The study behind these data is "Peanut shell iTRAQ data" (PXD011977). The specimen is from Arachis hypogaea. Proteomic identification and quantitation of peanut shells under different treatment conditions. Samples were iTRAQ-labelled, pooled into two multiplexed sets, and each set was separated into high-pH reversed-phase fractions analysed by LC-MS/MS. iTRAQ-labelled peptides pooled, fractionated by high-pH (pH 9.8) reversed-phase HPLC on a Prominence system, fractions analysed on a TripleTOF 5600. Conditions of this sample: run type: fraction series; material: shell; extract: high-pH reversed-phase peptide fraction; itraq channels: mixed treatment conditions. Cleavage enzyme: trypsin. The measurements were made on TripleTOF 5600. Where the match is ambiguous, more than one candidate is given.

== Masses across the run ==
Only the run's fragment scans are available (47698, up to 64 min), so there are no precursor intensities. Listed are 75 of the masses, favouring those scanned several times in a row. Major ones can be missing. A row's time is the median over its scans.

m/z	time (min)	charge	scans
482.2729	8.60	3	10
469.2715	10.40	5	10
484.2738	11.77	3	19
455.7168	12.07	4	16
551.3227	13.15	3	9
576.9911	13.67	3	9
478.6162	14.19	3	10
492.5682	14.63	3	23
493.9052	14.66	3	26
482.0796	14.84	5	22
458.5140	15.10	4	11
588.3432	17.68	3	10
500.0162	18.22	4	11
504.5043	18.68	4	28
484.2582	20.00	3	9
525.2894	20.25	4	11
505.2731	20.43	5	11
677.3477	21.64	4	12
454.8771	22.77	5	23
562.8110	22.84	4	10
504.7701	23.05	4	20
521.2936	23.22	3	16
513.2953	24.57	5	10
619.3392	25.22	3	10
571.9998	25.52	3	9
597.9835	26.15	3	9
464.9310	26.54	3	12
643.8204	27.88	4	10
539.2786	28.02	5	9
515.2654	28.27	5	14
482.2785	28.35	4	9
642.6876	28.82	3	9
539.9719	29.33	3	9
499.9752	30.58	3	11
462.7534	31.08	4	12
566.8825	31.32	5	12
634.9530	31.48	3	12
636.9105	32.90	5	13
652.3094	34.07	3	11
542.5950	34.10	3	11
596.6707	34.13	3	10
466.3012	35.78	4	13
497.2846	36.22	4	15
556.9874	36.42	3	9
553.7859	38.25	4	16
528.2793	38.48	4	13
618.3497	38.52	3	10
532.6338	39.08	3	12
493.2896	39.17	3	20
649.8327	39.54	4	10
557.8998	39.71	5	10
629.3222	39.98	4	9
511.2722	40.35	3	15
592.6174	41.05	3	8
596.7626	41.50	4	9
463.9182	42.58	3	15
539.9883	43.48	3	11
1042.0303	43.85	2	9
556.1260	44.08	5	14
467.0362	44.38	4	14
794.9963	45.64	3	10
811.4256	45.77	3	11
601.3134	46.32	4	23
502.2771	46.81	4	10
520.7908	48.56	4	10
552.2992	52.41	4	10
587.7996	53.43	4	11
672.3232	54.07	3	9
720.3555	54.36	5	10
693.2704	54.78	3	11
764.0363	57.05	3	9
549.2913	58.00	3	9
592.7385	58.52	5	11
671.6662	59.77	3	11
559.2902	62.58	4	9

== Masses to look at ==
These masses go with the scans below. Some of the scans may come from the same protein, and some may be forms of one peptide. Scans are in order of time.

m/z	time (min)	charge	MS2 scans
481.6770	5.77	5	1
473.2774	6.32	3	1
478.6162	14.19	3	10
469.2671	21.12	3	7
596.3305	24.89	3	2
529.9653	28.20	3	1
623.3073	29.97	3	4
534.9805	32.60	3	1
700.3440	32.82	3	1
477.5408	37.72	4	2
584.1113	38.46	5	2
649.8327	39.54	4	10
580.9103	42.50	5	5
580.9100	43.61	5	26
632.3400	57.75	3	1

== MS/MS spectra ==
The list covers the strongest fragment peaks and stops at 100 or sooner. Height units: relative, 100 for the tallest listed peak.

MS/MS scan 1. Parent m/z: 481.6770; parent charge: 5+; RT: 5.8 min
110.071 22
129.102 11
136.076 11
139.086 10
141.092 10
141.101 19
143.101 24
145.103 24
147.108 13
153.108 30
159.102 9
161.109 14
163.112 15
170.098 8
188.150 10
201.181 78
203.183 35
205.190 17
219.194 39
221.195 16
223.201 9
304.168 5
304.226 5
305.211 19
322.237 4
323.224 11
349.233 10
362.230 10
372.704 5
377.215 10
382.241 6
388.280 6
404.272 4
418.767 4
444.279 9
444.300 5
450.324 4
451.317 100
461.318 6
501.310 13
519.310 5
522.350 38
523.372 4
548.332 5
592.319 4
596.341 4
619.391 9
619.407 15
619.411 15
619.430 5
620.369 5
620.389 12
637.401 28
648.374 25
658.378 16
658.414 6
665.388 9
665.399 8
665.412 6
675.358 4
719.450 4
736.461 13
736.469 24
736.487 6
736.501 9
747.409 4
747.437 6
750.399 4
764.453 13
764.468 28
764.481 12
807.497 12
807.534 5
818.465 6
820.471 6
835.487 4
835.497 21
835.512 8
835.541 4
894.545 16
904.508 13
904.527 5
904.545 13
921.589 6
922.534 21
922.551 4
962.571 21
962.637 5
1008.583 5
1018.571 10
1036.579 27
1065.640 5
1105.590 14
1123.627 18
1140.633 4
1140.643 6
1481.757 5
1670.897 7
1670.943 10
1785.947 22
Leading candidate: [iTRAQ8plex]-RGFVASNSK[iTRAQ8plex]DDPAK[iTRAQ8plex], probability 0.99
Matched peaks:
304.168  internal GFV
305.211  whole tag
451.317  y1
461.318  b1
501.310  b2-NH3
519.310  b9+++
522.350  y2
619.407  y3
637.401  a3
648.374  b3-NH3
665.399  b3
736.469  a4
747.437  b4-NH3
750.399  internal SK[iTRAQ8plex]DD
764.468  b4
818.465  b5-NH3
835.512  b5
894.545  a6
904.527  b6-H2O
922.534  b6
1008.583  a7
1018.571  b7-H2O
1036.579  b7
1105.590  b8-H2O
1123.627  b8
1670.943  b10
1785.947  b11

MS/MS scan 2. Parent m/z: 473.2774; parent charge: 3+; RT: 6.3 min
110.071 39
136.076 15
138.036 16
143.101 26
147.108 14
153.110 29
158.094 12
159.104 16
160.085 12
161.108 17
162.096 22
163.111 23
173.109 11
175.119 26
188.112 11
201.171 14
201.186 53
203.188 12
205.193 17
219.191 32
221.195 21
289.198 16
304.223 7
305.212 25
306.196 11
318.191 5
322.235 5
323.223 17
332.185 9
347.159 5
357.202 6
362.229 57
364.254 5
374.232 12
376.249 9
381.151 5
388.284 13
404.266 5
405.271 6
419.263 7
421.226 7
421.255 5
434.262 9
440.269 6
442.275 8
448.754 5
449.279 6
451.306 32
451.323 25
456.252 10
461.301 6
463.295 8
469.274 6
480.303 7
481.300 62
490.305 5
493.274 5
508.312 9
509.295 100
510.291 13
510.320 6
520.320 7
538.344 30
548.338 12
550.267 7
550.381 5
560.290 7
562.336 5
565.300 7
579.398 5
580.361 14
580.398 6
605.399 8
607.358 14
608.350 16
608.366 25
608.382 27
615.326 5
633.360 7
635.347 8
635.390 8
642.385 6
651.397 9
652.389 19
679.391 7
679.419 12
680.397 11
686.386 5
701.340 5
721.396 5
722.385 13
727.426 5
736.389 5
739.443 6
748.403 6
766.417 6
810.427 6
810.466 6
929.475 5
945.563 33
Leading candidate: [iTRAQ8plex]-GFVASNSK[iTRAQ8plex], probability 0.99
Matched peaks:
305.212  whole tag
318.191  y3-NH3++
362.229  b1
451.323  y1
481.300  a2
509.295  b2
510.291  b2 13C
520.320  y2-H2O
538.344  y2
580.361  a3
608.366  b3
635.347  y3-NH3
652.389  y3
679.419  b4
721.396  y4-H2O
722.385  y4-NH3
739.443  y4
748.403  b5-H2O
766.417  b5
810.466  y5

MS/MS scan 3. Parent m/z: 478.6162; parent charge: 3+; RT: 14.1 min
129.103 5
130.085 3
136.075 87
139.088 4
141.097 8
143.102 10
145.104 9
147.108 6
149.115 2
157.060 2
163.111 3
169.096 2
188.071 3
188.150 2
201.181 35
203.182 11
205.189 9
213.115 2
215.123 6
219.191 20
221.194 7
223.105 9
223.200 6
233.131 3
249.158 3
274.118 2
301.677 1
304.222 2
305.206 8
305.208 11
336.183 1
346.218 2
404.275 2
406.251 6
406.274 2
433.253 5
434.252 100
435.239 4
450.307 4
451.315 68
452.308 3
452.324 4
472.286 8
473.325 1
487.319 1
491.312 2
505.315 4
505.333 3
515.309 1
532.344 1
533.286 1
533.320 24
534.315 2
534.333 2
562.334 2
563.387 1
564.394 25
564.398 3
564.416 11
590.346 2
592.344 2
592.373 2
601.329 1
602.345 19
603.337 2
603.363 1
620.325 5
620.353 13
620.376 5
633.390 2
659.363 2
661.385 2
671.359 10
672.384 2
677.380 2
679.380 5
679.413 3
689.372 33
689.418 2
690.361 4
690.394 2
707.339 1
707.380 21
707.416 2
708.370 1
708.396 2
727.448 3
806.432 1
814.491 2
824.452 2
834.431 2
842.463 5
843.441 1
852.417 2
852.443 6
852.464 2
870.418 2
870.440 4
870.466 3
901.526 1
Leading candidate: [iTRAQ8plex]-EVSSYLK[iTRAQ8plex], probability 0.99
Matched peaks:
136.075  Imm-Y
305.208  whole tag
406.251  a1
434.252  b1
451.315  y1
452.324  y1 13C
505.333  a2
515.309  b2-H2O
533.320  b2
534.315  b2 13C
564.398  y2
602.345  b3-H2O
620.353  b3
679.380  a4
689.372  b4-H2O
707.380  b4
814.491  y4
852.443  b5-H2O
870.440  b5
901.526  y5

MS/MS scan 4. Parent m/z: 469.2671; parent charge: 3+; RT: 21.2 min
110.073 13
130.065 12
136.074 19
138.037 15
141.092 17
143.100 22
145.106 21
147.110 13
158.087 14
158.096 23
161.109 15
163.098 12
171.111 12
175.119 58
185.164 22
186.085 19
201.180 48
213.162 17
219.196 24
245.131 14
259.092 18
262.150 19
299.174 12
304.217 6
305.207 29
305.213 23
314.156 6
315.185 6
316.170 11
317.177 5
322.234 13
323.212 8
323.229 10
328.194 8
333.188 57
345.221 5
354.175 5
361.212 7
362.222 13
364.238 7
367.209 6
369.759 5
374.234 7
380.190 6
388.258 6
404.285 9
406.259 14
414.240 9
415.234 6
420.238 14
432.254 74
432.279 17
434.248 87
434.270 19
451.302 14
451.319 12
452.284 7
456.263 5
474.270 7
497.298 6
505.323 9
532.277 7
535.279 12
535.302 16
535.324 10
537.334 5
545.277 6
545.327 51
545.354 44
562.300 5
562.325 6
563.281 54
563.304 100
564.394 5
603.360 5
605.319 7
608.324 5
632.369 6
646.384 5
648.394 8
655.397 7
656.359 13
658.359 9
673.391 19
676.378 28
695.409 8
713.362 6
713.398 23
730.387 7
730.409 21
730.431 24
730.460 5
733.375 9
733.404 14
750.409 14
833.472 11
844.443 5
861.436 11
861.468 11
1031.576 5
Leading candidate: [iTRAQ8plex]-EELGQLVASR, probability 0.99
Matched peaks:
158.096  y1-NH3
171.111  internal LG
175.119  y1
185.164  internal LV-CO
186.085  internal GQ
213.162  internal LV
245.131  y2-NH3
262.150  y2
299.174  internal LGQ
305.213  whole tag
315.185  y3-H2O
316.170  y3-NH3
317.177  y3-NH3 13C
328.194  y6-H2O++
333.188  y3
406.259  a1
414.240  y4-H2O
415.234  y4-NH3
432.254  y4
434.248  b1
535.302  a2
545.277  b2-H2O
545.354  y5
563.304  b2
648.394  a3
655.397  y6-H2O
656.359  y6-NH3
658.359  b3-H2O
673.391  y6
676.378  b3
713.398  y7-NH3
730.431  y7
733.404  b4
833.472  a5
844.443  b5-NH3
861.468  b5

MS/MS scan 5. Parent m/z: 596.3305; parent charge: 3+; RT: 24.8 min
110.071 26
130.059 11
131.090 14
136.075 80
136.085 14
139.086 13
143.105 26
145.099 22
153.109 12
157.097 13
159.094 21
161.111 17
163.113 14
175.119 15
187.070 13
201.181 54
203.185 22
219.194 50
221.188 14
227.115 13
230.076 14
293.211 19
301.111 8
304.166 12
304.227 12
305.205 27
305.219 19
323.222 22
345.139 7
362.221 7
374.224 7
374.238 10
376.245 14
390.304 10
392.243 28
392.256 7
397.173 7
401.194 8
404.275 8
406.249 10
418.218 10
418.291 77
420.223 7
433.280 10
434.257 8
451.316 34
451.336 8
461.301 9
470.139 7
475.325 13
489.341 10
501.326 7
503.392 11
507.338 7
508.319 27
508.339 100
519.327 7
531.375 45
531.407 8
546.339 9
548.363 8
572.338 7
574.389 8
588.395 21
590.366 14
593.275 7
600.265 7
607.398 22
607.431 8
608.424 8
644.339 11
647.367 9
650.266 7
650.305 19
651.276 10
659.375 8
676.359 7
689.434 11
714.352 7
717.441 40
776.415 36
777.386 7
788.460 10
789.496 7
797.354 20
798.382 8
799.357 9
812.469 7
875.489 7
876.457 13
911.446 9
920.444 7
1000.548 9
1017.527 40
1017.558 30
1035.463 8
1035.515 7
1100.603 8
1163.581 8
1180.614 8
Leading candidate: [iTRAQ8plex]-LIGEANDYVGK[iTRAQ8plex], probability 0.99
Matched peaks:
136.075  Imm-Y
301.111  internal AND
305.205  whole tag
390.304  a1
418.291  b1
434.257  y5-H2O++
451.316  y1
503.392  a2
508.339  y2
531.375  b2
588.395  b3
590.366  y3-NH3
607.398  y3
676.359  y10-H2O++
689.434  a4
717.441  b4
788.460  b5
1000.548  b7-NH3
1017.558  b7
1163.581  b8-NH3
1180.614  b8

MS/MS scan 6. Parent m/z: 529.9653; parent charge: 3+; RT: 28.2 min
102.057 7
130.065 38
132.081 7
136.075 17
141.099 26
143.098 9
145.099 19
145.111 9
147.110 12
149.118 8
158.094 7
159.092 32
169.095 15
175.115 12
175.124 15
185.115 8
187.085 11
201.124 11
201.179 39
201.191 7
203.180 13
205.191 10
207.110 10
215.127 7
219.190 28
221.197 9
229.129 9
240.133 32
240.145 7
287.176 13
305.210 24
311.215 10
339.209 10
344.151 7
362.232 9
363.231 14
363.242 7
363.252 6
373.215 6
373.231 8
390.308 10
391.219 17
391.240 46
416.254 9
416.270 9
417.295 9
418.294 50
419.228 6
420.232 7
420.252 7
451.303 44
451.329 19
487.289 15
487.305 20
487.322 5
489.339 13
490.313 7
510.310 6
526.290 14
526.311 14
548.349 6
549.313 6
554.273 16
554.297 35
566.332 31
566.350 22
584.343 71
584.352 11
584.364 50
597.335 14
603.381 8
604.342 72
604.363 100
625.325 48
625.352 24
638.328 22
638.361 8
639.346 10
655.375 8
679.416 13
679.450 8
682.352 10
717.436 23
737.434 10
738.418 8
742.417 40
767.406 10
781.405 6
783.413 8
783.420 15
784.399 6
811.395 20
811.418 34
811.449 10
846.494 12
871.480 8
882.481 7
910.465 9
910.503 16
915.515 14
Leading candidate: [iTRAQ8plex]-LADLESAPAAVAR, probability 0.99
Matched peaks:
102.057  Imm-E
158.094  y1-NH3
175.115  y1
229.129  y2-NH3
240.133  internal APA
305.210  whole tag
390.308  a1
416.254  y4
418.294  b1
487.305  y5
489.339  b2
584.352  y6
604.363  b3
638.361  y7-NH3
655.375  y7
717.436  b4
742.417  y8
846.494  b5
871.480  y9
915.515  b6-H2O

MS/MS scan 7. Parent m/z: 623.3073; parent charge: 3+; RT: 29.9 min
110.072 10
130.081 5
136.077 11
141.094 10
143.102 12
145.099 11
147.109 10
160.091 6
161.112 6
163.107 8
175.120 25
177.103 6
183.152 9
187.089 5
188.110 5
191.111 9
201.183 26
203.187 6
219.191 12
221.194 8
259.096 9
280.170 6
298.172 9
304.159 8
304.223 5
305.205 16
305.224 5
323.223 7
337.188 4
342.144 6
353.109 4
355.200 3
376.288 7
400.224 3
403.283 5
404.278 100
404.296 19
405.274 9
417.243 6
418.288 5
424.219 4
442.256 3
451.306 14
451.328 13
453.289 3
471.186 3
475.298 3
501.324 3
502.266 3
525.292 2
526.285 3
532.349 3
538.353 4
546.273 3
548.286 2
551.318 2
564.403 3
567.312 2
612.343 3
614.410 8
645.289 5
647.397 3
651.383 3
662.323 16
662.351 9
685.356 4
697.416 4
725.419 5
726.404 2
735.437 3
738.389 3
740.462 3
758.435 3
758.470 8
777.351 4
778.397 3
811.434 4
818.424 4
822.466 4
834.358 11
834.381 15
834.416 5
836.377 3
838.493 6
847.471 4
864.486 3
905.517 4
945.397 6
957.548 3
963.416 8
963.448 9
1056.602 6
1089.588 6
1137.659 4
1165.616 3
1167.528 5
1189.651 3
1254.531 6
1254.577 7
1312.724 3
Leading candidate: [iTRAQ8plex]-VPISGFEGDNMIER, probability 0.99
Matched peaks:
175.120  y1
298.172  internal PIS
304.159  y2
355.200  internal PISG
376.288  a1
400.224  y3-NH3
404.278  b1
405.274  b1 13C
417.243  y3
501.324  b2
502.266  internal PISGF
548.286  y4
614.410  b3
645.289  y5-NH3
662.323  y5
740.462  b5-H2O
758.470  b5
777.351  y6
834.381  y7
905.517  b6
945.397  y8-H2O
963.416  y8
1167.528  y10
1254.531  y11

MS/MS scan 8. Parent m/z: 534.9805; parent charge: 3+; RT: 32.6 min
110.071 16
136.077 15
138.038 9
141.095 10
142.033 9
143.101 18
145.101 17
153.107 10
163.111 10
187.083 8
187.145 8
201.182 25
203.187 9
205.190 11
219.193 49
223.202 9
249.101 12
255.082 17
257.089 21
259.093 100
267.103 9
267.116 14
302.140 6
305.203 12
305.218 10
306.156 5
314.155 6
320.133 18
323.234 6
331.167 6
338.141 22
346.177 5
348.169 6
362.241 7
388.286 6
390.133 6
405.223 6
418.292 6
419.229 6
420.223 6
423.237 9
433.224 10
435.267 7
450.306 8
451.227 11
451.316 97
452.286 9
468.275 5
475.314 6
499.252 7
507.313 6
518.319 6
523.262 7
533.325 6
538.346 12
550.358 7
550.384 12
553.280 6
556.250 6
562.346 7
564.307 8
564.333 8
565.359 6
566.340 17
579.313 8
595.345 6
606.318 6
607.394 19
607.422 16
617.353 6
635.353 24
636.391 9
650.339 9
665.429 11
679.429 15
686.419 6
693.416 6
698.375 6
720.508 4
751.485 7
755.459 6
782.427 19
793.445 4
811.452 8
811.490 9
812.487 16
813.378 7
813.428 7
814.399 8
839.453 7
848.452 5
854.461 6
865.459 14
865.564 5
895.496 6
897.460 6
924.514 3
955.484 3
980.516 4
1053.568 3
Leading candidate: EHALLAFTLGVK[iTRAQ8plex], probability 0.99
Matched peaks:
110.071  Imm-H
249.101  b2-H2O
267.103  b2
320.133  b3-H2O
338.141  b3
419.229  internal FTLG
423.237  a4
433.224  b4-H2O
435.267  internal HALL
451.227  b4
451.316  y1
550.384  y2
564.307  b5
607.394  y3
617.353  b6-H2O
635.353  b6
720.508  y4
782.427  b7
865.459  b8-H2O
1053.568  b10

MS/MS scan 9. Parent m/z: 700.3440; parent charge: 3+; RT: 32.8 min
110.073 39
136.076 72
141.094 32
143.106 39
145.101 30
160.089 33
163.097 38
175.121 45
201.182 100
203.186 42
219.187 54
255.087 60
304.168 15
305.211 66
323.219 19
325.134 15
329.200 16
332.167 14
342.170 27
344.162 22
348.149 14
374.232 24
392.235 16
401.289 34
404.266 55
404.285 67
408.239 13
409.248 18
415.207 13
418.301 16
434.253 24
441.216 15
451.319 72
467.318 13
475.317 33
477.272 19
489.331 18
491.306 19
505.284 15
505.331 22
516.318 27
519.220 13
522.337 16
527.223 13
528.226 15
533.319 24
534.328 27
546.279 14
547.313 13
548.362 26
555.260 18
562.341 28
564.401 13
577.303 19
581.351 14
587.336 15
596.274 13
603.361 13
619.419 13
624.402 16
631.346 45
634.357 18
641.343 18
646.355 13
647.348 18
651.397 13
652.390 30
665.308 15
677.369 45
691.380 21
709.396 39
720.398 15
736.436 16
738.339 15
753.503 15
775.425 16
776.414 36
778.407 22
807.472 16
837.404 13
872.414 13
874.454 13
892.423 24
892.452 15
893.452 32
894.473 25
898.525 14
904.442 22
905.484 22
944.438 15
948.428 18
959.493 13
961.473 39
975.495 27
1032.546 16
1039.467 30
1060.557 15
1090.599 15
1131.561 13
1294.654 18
Leading candidate: [iTRAQ8plex]-VENQEGVM[Oxidation]NFDDILR, probability 0.99
Matched peaks:
175.121  y1
305.211  whole tag
401.289  y3
404.285  b1
505.331  a2
516.318  y4
533.319  b2
631.346  y5
647.348  b3
775.425  b4
778.407  y6
874.454  y7-H2O
892.452  y7
904.442  b5
944.438  b6-NH3
961.473  b6
975.495  y8-CH4SO
1039.467  y8
1060.557  b7

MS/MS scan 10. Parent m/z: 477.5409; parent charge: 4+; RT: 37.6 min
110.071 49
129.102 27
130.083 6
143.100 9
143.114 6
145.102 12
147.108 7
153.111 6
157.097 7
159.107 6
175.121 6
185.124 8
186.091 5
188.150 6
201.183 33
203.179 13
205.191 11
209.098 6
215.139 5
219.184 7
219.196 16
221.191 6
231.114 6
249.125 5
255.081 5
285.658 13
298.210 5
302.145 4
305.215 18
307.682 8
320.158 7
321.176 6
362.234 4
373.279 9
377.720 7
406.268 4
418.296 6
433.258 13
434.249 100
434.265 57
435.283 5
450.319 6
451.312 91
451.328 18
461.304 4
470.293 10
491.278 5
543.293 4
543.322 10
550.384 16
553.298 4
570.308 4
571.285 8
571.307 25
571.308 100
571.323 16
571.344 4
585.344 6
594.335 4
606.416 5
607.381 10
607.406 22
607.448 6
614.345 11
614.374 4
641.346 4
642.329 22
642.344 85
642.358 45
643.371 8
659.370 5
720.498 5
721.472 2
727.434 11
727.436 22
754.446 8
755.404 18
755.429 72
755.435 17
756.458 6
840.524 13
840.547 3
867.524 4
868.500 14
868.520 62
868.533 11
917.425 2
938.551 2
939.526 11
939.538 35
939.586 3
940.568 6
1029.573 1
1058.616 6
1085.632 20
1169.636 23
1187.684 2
Against scan 8, the neutral mass is about 304.21 Da heavier. Shared peaks include scan 8's y1, y2, y3 and y4. Shifted by that mass: scan 8's b2 to 571.308, b3 to 642.344, b4 to 755.435, b5 to 868.520.
Leading candidate: [iTRAQ8plex]-EHALLAFTLGVK[iTRAQ8plex], probability 0.99
Matched peaks:
110.071  Imm-H
129.102  internal GV-CO
157.097  internal GV
185.124  internal AL
209.098  internal HA
215.139  internal TL
231.114  internal FT-H2O
249.125  internal FT
298.210  internal ALL
302.145  internal AFT-H2O
305.215  whole tag
320.158  internal AFT
406.268  a1
434.249  b1
451.312  y1
470.293  b6++
543.322  a2
550.384  y2
553.298  b2-H2O
571.308  b2
585.344  b8-H2O++
594.335  b8++
607.406  y3
614.345  a3
642.344  b3
720.498  y4
727.436  a4
755.435  b4
840.524  a5
868.520  b5
939.538  b6
1169.636  b8-H2O
1187.684  b8

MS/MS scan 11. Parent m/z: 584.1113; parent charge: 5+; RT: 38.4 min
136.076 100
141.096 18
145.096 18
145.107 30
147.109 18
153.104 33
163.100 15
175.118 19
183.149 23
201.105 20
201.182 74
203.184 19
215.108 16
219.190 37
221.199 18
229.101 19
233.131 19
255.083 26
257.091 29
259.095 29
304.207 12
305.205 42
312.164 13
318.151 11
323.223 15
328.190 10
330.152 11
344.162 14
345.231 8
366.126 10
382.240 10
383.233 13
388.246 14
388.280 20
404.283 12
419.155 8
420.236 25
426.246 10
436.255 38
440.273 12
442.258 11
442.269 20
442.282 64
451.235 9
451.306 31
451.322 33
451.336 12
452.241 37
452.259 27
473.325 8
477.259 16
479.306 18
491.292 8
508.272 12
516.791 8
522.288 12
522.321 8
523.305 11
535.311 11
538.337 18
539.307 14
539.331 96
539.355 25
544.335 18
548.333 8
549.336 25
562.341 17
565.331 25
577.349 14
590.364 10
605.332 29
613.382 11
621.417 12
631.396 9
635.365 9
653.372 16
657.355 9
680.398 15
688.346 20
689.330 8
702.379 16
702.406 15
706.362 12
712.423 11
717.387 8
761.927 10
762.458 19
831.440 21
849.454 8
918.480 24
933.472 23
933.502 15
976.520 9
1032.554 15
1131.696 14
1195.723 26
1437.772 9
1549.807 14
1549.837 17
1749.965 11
Leading candidate: [iTRAQ8plex]-MIPTK[iTRAQ8plex]PM[Oxidation]VVETFSEYPPLGR, probability 0.90 or [iTRAQ8plex]-M[Oxidation]IPTK[iTRAQ8plex]PMVVETFSEYPPLGR, probability 0.05
Matched peaks (first sequence):
136.076  Imm-Y
175.118  y1
215.108  y2-NH3
328.190  y3-NH3
344.162  internal PM[Oxidation]V
345.231  y3
436.255  b1
442.282  y4
451.235  y8-NH3++
522.288  y5-NH3
539.331  y5
549.336  b2
590.364  b5++
689.330  y12-NH3++
702.406  y6
712.423  b7++
761.927  b8++
831.440  y7
918.480  y8

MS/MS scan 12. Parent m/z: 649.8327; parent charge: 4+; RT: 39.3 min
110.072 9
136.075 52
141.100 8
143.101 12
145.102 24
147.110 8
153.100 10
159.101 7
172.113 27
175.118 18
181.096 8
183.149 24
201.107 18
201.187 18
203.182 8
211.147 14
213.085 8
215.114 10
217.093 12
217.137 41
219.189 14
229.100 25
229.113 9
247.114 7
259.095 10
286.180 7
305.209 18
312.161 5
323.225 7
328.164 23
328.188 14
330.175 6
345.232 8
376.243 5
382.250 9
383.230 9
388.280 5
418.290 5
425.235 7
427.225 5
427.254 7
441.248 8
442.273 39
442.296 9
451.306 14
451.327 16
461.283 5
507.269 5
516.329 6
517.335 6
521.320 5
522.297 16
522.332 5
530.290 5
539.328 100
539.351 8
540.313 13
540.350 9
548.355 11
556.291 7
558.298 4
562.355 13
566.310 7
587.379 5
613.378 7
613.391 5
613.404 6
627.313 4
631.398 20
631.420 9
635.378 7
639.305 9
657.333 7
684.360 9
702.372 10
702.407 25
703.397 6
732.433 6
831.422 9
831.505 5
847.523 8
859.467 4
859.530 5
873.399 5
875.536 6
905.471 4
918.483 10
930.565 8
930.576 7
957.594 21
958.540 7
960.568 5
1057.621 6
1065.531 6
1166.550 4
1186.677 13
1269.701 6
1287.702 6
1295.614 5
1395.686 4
Relative to scan 11, the neutral mass is about 320.22 Da lighter. Recurring here: scan 11's y1, y3, y4, y5, y6, y7 and y8.
Leading candidate: MIPTK[iTRAQ8plex]PMVVETFSEYPPLGR, probability 0.99
Matched peaks:
136.075  Imm-Y
175.118  y1
215.114  y2-NH3
217.137  a2
305.209  whole tag
328.164  internal PMV
328.188  y3-NH3
345.232  y3
425.235  b4-H2O
442.273  y4
522.297  y5-NH3
539.328  y5
613.391  internal PTK[iTRAQ8plex]-H2O
631.398  internal PTK[iTRAQ8plex]
639.305  y11-H2O++
657.333  internal PMVVET
702.407  y6
831.422  y7
847.523  a5
875.536  b5
918.483  y8
1065.531  y9
1166.550  y10
1295.614  y11

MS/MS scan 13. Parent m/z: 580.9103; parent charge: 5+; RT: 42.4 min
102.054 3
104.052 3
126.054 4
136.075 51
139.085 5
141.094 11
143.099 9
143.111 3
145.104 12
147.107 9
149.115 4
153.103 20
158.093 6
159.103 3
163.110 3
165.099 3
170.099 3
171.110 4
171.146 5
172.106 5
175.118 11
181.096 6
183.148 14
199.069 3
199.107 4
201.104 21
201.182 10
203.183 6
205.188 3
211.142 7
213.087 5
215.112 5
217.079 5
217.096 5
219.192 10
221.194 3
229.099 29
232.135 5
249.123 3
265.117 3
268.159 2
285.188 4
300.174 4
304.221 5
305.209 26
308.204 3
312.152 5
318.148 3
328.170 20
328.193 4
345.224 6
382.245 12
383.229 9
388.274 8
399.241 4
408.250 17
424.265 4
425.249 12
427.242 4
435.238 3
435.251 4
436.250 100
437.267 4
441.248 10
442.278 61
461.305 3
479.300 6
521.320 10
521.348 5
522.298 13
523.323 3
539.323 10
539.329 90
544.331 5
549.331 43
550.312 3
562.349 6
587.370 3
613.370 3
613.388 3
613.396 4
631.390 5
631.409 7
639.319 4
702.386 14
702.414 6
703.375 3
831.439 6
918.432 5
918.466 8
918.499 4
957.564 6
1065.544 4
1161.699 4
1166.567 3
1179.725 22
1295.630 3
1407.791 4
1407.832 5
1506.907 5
Relative to scan 12, this peptide measures about 304.21 Da heavier. Shared peaks include that scan's y3, y4, y5, y7, y8, y9, y10 and y11. Shifted by that mass: that scan's b5 to 1179.725.
Leading candidate: [iTRAQ8plex]-MIPTK[iTRAQ8plex]PMVVETFSEYPPLGR, probability 0.99
Matched peaks:
102.054  Imm-E
104.052  Imm-M
136.075  Imm-Y
158.093  y1-NH3
171.110  internal LG
175.118  y1
181.096  internal PT-H2O
183.148  internal IP-CO
199.069  internal SE-H2O
199.107  internal PT
201.104  internal PM-CO
211.142  internal IP
215.112  y2-NH3
217.079  internal SE
229.099  internal PM
232.135  y2
249.123  internal TF
305.209  whole tag
328.170  internal PMV
328.193  y3-NH3
345.224  y3
408.250  a1
424.265  y4-H2O
425.249  y4-NH3
427.242  internal PMVV
436.250  b1
442.278  y4
521.348  a2
522.298  y5-NH3
539.329  y5
549.331  b2
613.396  internal PTK[iTRAQ8plex]-H2O
631.409  internal PTK[iTRAQ8plex]
639.319  y11-H2O++
702.386  y6
831.439  y7
918.466  y8
918.499  b11++
1065.544  y9
1161.699  b5-H2O
1166.567  y10
1179.725  b5
1295.630  y11
1407.832  b7
1506.907  b8

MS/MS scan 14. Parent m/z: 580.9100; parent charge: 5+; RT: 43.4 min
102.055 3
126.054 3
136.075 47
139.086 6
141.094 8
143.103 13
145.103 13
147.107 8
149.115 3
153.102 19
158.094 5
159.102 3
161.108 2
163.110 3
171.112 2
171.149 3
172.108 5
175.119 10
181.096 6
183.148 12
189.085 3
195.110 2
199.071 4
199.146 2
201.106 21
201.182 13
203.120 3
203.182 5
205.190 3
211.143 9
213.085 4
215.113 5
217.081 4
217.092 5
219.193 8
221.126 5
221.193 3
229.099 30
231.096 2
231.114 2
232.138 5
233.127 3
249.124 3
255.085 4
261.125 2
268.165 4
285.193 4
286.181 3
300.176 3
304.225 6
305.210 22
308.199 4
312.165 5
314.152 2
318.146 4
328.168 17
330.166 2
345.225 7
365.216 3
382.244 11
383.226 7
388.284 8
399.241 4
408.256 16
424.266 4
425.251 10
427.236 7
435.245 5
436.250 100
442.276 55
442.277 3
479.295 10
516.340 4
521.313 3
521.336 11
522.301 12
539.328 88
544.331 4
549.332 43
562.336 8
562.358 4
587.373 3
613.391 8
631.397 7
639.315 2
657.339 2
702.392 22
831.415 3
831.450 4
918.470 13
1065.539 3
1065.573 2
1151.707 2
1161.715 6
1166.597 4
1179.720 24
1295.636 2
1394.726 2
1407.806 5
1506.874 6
Same precursor as scan 13. The peaks in common include that scan's y3, y4, y5, y6, y7, y8, y9 and y11.
Leading candidate: [iTRAQ8plex]-MIPTK[iTRAQ8plex]PMVVETFSEYPPLGR, probability 0.99
Matched peaks:
102.055  Imm-E
136.075  Imm-Y
158.094  y1-NH3
171.112  internal LG
171.149  internal VV-CO
175.119  y1
183.148  internal IP-CO
189.085  internal SE-CO
195.110  internal PP
199.071  internal SE-H2O
199.146  internal VV
201.106  internal PM-CO
203.120  internal MV-CO
211.143  internal IP
213.085  internal ET-H2O
215.113  y2-NH3
217.081  internal SE
221.126  internal TF-CO
229.099  internal PM
231.096  internal ET
231.114  internal MV
232.138  y2
233.127  internal YP-CO
249.124  internal TF
261.125  internal YP
268.165  internal PLG
305.210  whole tag
308.199  internal PPL
328.168  internal PMV
330.166  internal VET
345.225  y3
365.216  internal PPLG
408.256  a1
424.266  y4-H2O
425.251  y4-NH3
427.236  internal PMVV
436.250  b1
442.277  y4
521.336  a2
522.301  y5-NH3
539.328  y5
549.332  b2
639.315  y11-H2O++
702.392  y6
831.450  y7
918.470  y8
1065.539  y9
1161.715  b5-H2O
1166.597  y10
1179.720  b5
1295.636  y11
1394.726  y12
1407.806  b7
1506.874  b8

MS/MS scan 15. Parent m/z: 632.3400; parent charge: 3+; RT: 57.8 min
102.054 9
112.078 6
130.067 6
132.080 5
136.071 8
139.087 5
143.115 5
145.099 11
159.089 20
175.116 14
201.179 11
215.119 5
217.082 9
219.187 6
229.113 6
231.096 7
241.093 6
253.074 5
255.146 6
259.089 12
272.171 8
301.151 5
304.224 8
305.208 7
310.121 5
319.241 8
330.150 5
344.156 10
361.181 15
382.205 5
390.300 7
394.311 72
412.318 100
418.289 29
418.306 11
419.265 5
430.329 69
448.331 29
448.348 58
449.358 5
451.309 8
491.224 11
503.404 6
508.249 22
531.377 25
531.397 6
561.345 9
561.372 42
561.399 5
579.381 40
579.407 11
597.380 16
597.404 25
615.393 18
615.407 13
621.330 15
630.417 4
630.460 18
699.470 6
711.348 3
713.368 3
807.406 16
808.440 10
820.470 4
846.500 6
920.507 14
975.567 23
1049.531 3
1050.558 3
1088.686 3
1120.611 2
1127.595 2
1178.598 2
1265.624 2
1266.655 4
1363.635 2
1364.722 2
Leading candidate: [iTRAQ8plex]-LLVSEELWLFGER, probability 0.99
Matched peaks:
102.054  Imm-E
159.089  Imm-W
175.116  y1
305.208  whole tag
344.156  y3-NH3
361.181  y3
390.300  a1
418.289  b1
491.224  y4-NH3
503.404  a2
508.249  y4
531.377  b2
621.330  y5
630.460  b3
699.470  b4-H2O
807.406  y6
846.500  b5
920.507  y7
975.567  b6
1049.531  y8
1088.686  b7
1178.598  y9
1265.624  y10
1364.722  y11

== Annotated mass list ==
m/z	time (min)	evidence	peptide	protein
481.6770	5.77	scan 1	[iTRAQ8plex]-RGFVASNSK[iTRAQ8plex]DDPAK[iTRAQ8plex]	Elongation factor 1-alpha (A0A445BD10)
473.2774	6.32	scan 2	[iTRAQ8plex]-GFVASNSK[iTRAQ8plex]	Elongation factor 1-alpha (A0A445BD10)
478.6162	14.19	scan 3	[iTRAQ8plex]-EVSSYLK[iTRAQ8plex]	Elongation factor 1-alpha (A0A445BD10)
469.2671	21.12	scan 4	[iTRAQ8plex]-EELGQLVASR	Glucosidase 2 subunit beta (A0A444ZHJ4)
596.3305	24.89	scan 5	[iTRAQ8plex]-LIGEANDYVGK[iTRAQ8plex]	glutamate synthase (ferredoxin) (A0A444YHX7)
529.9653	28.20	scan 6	[iTRAQ8plex]-LADLESAPAAVAR	a variant or close relative of PEPC3
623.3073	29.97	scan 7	[iTRAQ8plex]-VPISGFEGDNMIER	Elongation factor 1-alpha (A0A445BD10)
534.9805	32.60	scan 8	EHALLAFTLGVK[iTRAQ8plex]	Elongation factor 1-alpha (A0A445BD10)
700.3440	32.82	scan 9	[iTRAQ8plex]-VENQEGVM[Oxidation]NFDDILR	Pyruvate kinase (A0A445D3V5)
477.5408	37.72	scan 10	[iTRAQ8plex]-EHALLAFTLGVK[iTRAQ8plex]	Elongation factor 1-alpha (A0A445BD10)
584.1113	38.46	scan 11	[iTRAQ8plex]-MIPTK[iTRAQ8plex]PM[Oxidation]VVETFSEYPPLGR (site uncertain)	Elongation factor 1-alpha (A0A445BD10)
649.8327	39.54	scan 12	MIPTK[iTRAQ8plex]PMVVETFSEYPPLGR	Elongation factor 1-alpha (A0A445BD10)
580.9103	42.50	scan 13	[iTRAQ8plex]-MIPTK[iTRAQ8plex]PMVVETFSEYPPLGR	Elongation factor 1-alpha (A0A445BD10)
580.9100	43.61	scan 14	[iTRAQ8plex]-MIPTK[iTRAQ8plex]PMVVETFSEYPPLGR	Elongation factor 1-alpha (A0A445BD10)
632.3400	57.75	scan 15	[iTRAQ8plex]-LLVSEELWLFGER	PEPC3

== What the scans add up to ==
- Scans 1, 2, 3, 7, 8, 10, 11, 12, 13 and 14: 6 peptides of Elongation factor 1-alpha (Ahy_A09g041498, A0A445BD10). These scans cover residues 144-155, 182-188, 200-213, 319-332 and 401-420 of its 456 residues.
- Scans 6 and 15: 2 peptides of phosphoenolpyruvate carboxylase (PEPC3, C9W979) or of its close relatives.